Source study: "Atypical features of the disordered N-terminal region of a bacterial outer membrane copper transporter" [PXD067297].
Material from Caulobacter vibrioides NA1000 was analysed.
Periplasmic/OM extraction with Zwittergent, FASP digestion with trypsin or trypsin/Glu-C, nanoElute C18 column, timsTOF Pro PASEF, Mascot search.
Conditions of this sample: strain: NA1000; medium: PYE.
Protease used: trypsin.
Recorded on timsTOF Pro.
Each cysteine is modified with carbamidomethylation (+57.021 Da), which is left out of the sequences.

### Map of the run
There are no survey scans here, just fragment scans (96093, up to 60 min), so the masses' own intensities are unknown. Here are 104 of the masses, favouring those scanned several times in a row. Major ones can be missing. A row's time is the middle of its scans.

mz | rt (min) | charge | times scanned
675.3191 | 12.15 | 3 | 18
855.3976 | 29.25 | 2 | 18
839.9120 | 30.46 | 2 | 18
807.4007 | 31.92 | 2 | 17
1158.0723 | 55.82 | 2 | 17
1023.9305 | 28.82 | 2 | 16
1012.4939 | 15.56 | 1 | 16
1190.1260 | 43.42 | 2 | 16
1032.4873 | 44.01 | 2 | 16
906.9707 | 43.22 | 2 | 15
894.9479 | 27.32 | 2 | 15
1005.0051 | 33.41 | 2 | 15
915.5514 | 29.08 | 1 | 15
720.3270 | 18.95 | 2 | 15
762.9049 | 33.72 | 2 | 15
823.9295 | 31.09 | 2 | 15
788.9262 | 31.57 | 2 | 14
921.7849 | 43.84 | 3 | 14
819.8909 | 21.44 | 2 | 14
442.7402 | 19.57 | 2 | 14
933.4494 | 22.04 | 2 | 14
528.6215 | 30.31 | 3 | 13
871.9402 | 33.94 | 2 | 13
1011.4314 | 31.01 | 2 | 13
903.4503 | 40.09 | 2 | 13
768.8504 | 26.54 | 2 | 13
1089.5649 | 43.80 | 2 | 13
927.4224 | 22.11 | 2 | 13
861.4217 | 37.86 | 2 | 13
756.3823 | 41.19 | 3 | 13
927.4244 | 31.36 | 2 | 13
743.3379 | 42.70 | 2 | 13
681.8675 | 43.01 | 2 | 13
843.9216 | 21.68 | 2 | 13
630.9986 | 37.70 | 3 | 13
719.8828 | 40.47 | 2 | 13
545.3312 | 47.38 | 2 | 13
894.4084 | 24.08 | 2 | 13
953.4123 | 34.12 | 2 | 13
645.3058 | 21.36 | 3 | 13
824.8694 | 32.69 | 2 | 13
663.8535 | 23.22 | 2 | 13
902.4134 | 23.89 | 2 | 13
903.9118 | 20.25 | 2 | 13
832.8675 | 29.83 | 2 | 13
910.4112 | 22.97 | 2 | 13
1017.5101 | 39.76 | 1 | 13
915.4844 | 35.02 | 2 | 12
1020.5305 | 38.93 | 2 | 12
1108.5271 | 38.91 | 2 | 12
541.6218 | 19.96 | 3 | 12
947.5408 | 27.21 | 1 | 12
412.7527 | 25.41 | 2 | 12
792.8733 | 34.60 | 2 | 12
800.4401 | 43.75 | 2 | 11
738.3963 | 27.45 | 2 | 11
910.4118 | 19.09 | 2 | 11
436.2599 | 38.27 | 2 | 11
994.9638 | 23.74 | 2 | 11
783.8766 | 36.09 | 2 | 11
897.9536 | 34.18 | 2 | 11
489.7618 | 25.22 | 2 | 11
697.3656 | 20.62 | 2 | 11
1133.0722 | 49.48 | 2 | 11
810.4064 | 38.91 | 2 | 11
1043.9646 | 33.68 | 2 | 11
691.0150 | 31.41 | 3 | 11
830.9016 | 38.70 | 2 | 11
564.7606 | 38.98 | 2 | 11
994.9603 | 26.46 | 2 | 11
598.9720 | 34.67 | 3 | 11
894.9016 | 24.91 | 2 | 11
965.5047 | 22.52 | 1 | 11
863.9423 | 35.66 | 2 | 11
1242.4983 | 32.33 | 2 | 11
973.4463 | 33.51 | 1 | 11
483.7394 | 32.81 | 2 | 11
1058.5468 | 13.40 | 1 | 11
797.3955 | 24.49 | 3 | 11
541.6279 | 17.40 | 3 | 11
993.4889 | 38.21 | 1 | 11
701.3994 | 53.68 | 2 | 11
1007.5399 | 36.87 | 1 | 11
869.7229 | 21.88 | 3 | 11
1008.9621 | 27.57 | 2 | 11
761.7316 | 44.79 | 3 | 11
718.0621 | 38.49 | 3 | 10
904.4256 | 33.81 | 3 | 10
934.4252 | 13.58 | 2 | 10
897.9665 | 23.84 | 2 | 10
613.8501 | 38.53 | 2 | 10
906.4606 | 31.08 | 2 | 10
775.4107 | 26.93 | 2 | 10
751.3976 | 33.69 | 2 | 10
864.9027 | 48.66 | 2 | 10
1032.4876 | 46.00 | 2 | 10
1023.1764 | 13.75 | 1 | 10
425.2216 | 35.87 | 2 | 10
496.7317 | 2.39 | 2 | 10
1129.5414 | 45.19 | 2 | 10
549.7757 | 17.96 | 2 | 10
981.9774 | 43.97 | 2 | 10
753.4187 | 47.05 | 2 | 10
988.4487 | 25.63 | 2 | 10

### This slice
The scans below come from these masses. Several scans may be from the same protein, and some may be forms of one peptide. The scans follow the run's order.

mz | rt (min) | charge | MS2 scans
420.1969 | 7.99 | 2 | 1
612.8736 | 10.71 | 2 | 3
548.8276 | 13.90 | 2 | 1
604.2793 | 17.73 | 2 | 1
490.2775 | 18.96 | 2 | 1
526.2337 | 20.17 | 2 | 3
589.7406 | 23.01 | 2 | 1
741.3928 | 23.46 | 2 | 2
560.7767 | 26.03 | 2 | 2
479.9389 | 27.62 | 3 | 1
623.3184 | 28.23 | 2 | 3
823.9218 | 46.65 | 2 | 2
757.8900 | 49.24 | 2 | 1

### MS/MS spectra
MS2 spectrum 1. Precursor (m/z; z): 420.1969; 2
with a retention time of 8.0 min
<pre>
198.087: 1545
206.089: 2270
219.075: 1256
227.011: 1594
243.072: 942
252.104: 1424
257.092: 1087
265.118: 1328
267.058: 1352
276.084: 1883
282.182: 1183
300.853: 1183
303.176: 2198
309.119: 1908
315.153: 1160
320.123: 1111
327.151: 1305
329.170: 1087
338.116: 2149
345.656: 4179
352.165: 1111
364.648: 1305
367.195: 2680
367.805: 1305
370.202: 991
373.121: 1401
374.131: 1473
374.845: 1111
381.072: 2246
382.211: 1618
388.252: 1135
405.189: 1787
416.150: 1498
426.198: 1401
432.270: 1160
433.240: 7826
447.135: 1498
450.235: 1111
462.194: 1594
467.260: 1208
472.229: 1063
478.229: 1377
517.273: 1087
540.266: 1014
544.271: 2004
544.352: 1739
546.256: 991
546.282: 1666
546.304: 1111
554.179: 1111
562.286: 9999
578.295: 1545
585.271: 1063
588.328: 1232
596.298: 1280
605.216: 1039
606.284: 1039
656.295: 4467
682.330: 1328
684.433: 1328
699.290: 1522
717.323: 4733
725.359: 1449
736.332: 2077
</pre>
Fragment annotation:
- y4, 433.240
- y5, 562.286
- y6, 725.359
- y5-H2O, 544.271
- b5-NH3, 605.216
Candidates, best first:
#1 NYENTAK (95%)

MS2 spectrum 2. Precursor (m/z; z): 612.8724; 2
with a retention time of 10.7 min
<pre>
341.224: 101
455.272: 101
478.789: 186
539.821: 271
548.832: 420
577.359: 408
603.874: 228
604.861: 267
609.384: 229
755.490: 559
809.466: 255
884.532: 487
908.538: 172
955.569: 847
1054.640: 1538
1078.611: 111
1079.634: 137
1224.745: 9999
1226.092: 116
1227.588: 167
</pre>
Fragment annotation:
- y6, 755.490
- y7, 884.532
- y8, 955.569
- y9, 1054.640
- y10++, 577.359
- b10++, 539.821
- precursor-H2O++, 603.874
- precursor, 1224.745
Candidates, best first:
#1 AVVAENRPLKK (99%)

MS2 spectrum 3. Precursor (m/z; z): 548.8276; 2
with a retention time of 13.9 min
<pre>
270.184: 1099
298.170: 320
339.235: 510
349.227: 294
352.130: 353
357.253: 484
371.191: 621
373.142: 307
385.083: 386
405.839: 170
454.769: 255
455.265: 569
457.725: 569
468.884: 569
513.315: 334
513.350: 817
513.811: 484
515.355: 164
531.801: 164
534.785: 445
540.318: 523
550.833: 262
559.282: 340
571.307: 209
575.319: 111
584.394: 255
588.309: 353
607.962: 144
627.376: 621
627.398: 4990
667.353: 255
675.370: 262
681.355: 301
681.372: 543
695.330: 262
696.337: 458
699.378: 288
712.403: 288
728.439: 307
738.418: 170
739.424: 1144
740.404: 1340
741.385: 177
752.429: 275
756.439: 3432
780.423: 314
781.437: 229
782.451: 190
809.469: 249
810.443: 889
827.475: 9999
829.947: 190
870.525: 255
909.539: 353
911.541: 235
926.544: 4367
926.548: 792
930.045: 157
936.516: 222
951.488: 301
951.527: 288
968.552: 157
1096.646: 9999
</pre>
Relative to scan 2, this peptide measures about 128.09 Da lighter. Moved by the same mass, divided by the ion's charge: scan 2's y6 to 627.398 (y5 here), y7 to 756.439 (y6 here), y8 to 827.475 (y7 here), y9 to 926.544 (y8 here), y10++ to 513.315 (y9++ here).
Fragment annotation:
- y3, 357.253
- y4, 513.350
- y5, 627.398
- y6, 756.439
- y7, 827.475
- y8, 926.544
- y9++, 513.315
- b3, 270.184
- b7, 740.404
- y6-H2O, 738.418
- y6-NH3, 739.424
- y7-H2O, 809.469
- y7-NH3, 810.443
- y8-H2O++, 454.769
- y8-NH3++, 455.265
- precursor-NH3++, 540.318
- precursor, 1096.646
Candidates, best first:
#1 AVVAENRPLK (99%)

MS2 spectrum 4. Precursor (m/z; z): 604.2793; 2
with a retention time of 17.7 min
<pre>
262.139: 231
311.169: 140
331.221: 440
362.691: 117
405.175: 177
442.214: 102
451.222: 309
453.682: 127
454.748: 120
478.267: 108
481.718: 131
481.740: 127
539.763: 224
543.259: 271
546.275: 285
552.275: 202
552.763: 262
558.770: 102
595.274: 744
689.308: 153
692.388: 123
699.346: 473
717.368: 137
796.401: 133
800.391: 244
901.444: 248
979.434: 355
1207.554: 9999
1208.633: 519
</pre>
Fragment annotation:
- y2, 331.221
- y7, 979.434
- y8++, 539.763
- y5-NH3, 689.308
- y7-NH3++, 481.718
- precursor-H2O++, 595.274
- precursor, 1207.554
Candidates, best first:
#1 EVLCEMDRR (90%)

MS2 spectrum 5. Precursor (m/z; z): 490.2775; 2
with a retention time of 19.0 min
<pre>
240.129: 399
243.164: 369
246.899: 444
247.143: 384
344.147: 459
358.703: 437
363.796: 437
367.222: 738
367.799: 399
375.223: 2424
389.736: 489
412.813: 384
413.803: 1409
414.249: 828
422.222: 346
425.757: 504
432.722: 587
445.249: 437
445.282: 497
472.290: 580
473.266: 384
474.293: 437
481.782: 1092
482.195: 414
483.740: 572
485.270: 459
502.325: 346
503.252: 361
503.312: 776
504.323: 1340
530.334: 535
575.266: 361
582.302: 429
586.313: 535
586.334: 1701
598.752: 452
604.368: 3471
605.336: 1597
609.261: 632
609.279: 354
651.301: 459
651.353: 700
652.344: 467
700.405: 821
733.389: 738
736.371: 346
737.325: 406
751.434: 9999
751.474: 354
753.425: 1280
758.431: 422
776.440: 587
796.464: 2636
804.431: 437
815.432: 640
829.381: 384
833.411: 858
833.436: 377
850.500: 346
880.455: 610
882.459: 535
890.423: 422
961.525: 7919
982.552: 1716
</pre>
Fragment annotation:
- y3, 375.223
- y4, 503.312
- y5, 604.368
- y6, 751.434
- y7, 850.500
- y7++, 425.757
- b5, 605.336
- b7, 833.436
- y6-H2O++, 367.222
- b6-H2O, 700.405
- b7-H2O, 815.432
Candidates, best first:
#1 EVFTKLDK (99%)

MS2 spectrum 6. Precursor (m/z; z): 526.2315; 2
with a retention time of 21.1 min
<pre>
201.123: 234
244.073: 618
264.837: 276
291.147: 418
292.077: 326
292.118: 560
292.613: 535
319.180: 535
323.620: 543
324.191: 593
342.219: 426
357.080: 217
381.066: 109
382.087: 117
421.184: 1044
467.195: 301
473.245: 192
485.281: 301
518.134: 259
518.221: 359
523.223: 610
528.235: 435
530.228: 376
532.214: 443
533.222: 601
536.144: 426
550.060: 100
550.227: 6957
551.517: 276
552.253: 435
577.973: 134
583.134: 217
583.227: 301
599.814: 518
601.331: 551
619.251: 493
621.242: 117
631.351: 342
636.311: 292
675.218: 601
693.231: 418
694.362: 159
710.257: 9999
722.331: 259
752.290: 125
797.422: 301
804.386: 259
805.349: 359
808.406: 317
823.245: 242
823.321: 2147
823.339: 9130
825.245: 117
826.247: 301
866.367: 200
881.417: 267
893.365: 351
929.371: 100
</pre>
Fragment annotation:
- y3, 421.184
- y4, 550.227
- y5, 710.257
- y6, 823.339
- y4-H2O, 532.214
- y5-NH3, 693.231
- y6-H2O, 805.349
- b3-H2O, 324.191
- a2, 201.123
- internal-CEMD, 536.144
Candidates, best first:
#1 EVLCEMDR (99%)

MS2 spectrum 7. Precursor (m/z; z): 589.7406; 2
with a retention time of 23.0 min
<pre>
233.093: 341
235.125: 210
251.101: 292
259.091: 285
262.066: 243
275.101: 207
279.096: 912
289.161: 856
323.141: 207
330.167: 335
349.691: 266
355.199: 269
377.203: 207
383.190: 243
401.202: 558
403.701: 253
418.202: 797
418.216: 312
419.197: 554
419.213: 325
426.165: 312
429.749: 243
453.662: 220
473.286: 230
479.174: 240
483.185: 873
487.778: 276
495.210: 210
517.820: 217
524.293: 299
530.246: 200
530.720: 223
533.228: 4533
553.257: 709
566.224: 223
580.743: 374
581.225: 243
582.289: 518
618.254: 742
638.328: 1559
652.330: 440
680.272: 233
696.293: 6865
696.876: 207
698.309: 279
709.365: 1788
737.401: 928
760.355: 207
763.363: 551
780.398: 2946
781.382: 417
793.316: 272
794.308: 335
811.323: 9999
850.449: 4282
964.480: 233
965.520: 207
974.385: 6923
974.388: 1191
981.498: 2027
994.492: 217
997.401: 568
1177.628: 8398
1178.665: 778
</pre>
Fragment annotation:
- y2, 289.161
- y3, 418.202
- y4, 533.228
- y5, 696.293
- y6, 811.323
- y7, 974.385
- b4, 483.185
- y6-H2O, 793.316
- y7-NH3++, 479.174
- precursor-H2O++, 580.743
- precursor-NH3++, 581.225
- internal-YD-CO, 251.101
- internal-YD, 279.096
- internal-FYD, 426.165
Candidates, best first:
#1 GFYDYDENR (99%)

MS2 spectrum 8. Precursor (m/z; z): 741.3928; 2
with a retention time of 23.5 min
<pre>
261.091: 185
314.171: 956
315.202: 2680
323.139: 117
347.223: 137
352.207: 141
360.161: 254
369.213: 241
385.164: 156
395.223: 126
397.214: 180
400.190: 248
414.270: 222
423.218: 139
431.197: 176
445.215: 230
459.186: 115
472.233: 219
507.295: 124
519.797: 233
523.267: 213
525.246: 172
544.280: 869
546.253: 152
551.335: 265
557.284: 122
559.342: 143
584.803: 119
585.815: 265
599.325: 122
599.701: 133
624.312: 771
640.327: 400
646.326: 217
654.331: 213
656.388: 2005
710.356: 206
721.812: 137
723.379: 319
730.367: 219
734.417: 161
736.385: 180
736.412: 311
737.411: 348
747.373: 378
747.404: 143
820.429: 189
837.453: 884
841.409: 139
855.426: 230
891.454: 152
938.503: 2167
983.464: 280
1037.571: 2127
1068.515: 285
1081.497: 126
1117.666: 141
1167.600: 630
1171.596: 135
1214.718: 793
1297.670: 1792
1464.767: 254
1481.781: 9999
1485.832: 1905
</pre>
Fragment annotation:
- y3, 315.202
- y4, 414.270
- y5, 551.335
- y7, 736.412
- y8, 837.453
- y9, 938.503
- y10, 1037.571
- y11++, 584.803
- y12, 1297.670
- b3, 314.171
- b4, 445.215
- b5, 544.280
- b10, 1068.515
- b11, 1167.600
- y8-NH3, 820.429
- y12-H2O++, 640.327
- b12-NH3++, 624.312
- precursor, 1481.781
- internal-EMV, 360.161
Candidates, best first:
#1 ALEMVTTGQHVPAK (99%)

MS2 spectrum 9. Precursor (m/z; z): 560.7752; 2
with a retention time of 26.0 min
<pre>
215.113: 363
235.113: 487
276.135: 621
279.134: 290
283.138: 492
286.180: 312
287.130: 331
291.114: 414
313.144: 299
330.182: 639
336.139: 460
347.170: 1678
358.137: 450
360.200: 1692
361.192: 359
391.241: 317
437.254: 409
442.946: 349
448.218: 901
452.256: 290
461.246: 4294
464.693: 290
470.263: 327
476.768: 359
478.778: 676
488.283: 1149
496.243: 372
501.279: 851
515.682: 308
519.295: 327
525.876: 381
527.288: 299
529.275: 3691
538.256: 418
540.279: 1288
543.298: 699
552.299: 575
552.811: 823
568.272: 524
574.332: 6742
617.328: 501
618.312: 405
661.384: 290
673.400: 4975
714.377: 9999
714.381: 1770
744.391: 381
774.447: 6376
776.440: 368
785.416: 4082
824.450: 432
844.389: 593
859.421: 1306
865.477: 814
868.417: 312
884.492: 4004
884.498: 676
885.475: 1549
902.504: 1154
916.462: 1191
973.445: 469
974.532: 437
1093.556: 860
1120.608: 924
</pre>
Fragment annotation:
- y4, 488.283
- y5, 617.328
- y6, 714.377
- y7, 785.416
- y8, 916.462
- b3, 336.139
- internal-ENN, 358.137
- internal-PENNI, 568.272
Candidates, best first:
#1 GFMAPENNIK (99%)
Probably co-isolated: FAQTVLTGGAR/2 at m/z 560.81, with b3 347.170, y4 360.200, b4 448.218, y5 461.246, y6 574.332, y7 673.400, y8 774.447, y9 902.504

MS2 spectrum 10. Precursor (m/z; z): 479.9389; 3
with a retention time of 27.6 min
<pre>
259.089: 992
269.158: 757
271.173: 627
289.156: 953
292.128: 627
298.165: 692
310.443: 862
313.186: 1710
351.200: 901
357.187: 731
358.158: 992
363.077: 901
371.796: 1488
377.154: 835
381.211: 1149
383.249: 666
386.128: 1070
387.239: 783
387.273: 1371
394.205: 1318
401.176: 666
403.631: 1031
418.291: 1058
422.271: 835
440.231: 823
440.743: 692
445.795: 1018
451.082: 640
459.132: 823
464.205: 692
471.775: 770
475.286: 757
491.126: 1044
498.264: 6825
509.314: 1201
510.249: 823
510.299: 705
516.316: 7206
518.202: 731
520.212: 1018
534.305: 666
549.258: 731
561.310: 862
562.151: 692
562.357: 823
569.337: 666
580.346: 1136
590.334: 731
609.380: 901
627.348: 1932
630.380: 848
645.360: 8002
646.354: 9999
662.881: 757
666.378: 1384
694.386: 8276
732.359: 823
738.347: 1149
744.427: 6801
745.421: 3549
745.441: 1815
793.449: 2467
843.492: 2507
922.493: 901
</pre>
Fragment annotation:
- y3, 387.273
- y4, 516.316
- y5, 645.360
- y6, 744.427
- y7, 843.492
- b5, 498.264
- b6++, 298.165
- b7, 694.386
- b8, 793.449
- b9, 922.493
- y2-NH3, 271.173
- y5-H2O, 627.348
- b4-NH3, 394.205
- b6-H2O++, 289.156
- internal-KPS, 313.186
- internal-PSPV, 381.211
Candidates, best first:
#1 NAKPSPVVEEVIR (99%)

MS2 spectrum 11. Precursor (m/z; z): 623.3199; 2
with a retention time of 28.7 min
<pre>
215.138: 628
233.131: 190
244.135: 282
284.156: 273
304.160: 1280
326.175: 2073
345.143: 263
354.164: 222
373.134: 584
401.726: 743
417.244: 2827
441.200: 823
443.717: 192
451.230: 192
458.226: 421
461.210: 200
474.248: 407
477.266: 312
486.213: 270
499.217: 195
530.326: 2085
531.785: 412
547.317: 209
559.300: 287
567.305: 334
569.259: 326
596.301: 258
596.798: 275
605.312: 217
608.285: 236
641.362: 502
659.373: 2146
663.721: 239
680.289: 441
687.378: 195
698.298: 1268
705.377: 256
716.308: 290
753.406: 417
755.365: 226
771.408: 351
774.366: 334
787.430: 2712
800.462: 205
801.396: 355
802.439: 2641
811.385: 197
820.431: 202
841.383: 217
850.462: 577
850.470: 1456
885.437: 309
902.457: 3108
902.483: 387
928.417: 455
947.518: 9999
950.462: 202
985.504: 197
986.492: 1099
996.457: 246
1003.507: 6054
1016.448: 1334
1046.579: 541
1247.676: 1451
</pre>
Fragment annotation:
- y2, 304.160
- y3, 417.244
- y4, 530.326
- y5, 659.373
- y6, 787.430
- y7, 902.457
- y8, 1003.507
- b6, 716.308
- y5-H2O, 641.362
- y7-NH3, 885.437
- y8-H2O, 985.504
- b3-H2O, 326.175
- b4-H2O, 441.200
- b5-H2O, 569.259
- b6-H2O, 698.298
- b7-H2O, 811.385
- a2, 215.138
- internal-DQE, 373.134
- internal-ITDQ, 458.226
Candidates, best first:
#1 EITDQEILER (99%)

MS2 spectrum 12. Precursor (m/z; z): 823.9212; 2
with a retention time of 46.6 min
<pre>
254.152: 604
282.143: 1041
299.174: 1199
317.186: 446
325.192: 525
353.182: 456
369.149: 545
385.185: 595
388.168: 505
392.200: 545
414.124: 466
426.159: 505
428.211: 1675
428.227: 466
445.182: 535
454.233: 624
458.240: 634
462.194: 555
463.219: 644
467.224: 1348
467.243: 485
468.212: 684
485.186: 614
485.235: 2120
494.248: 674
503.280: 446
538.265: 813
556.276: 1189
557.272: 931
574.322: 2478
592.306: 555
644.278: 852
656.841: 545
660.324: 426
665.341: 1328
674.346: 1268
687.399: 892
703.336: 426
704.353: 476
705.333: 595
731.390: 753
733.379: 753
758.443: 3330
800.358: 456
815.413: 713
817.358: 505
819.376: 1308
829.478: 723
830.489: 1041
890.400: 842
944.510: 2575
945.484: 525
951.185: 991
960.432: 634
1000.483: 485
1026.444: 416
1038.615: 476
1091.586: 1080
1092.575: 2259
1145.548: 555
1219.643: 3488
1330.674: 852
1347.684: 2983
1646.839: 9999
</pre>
Fragment annotation:
- y5, 503.280
- y6, 574.322
- y7, 687.399
- y8, 758.443
- y9, 829.478
- y10, 944.510
- y11, 1091.586
- y13, 1219.643
- y14, 1347.684
- y14++, 674.346
- b4, 428.211
- b5, 485.235
- b6, 556.276
- b7, 703.336
- b10, 960.432
- y14-NH3, 1330.674
- y14-H2O++, 665.341
- b3-H2O, 282.143
- b5-H2O, 467.224
- b5-NH3, 468.212
- b6-H2O, 538.265
- b8-H2O, 800.358
- precursor-NH3++, 815.413
- precursor, 1646.839
- internal-GLQ, 299.174
Candidates, best first:
#1 EGLQGAFDAAIADAAVK (99%)

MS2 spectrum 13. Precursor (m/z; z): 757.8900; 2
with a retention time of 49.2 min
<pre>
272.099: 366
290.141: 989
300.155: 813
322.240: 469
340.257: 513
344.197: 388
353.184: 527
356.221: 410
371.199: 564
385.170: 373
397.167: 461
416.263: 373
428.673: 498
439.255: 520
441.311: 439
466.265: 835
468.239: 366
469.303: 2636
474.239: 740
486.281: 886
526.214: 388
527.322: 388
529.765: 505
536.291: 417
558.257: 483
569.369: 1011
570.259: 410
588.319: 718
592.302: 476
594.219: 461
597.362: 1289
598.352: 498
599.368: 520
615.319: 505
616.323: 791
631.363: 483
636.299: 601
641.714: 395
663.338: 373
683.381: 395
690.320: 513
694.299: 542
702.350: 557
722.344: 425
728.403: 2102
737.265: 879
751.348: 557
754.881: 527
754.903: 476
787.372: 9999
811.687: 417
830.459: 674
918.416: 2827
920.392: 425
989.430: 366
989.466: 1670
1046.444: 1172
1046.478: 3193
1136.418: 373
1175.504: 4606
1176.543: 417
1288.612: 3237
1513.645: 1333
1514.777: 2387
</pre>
Fragment annotation:
- y2, 290.141
- y5, 690.320
- y6, 787.372
- y7, 918.416
- y8, 989.466
- y9, 1046.478
- y10, 1175.504
- y11, 1288.612
- b3, 340.257
- b4, 469.303
- b6, 597.362
- b7, 728.403
- y3-H2O, 371.199
- y11-NH3++, 636.299
- a4, 441.311
- a6, 569.369
- precursor, 1514.777
- internal-LEG, 300.155
- internal-ILE, 356.221
Candidates, best first:
#1 LILEGAMPWDVDR (99%)

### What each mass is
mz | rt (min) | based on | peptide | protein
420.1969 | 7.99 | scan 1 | NYENTAK | fadJ
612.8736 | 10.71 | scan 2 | AVVAENRPLKK | fadJ
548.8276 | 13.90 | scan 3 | AVVAENRPLK | fadJ
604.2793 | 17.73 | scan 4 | EVLCEMDRR | fadJ
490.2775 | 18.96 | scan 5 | EVFTKLDK | fadJ
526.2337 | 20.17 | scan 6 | EVLCEMDR | fadJ
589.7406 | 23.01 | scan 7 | GFYDYDENR | fadJ
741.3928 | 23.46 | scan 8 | ALEMVTTGQHVPAK | fadJ
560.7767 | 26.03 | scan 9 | GFMAPENNIK | fadJ
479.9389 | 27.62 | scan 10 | NAKPSPVVEEVIR | fadJ
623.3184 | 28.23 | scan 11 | EITDQEILER | fadJ
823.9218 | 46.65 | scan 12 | EGLQGAFDAAIADAAVK | fadJ
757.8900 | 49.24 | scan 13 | LILEGAMPWDVDR | fadJ

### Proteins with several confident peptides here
- Scans 1, 2, 3, 4, 5, 6, 7, 8, 9, 10, 11, 12 and 13: 13 peptides of Multifunctional fatty acid oxidation complex subunit alpha FadJ (fadJ, A0A0H3CEI3). These scans cover residues 39-55, 156-169, 196-206, 237-246, 350-356, 400-407, 504-516, 552-560, 567-588 and 600-609 of its 696 residues.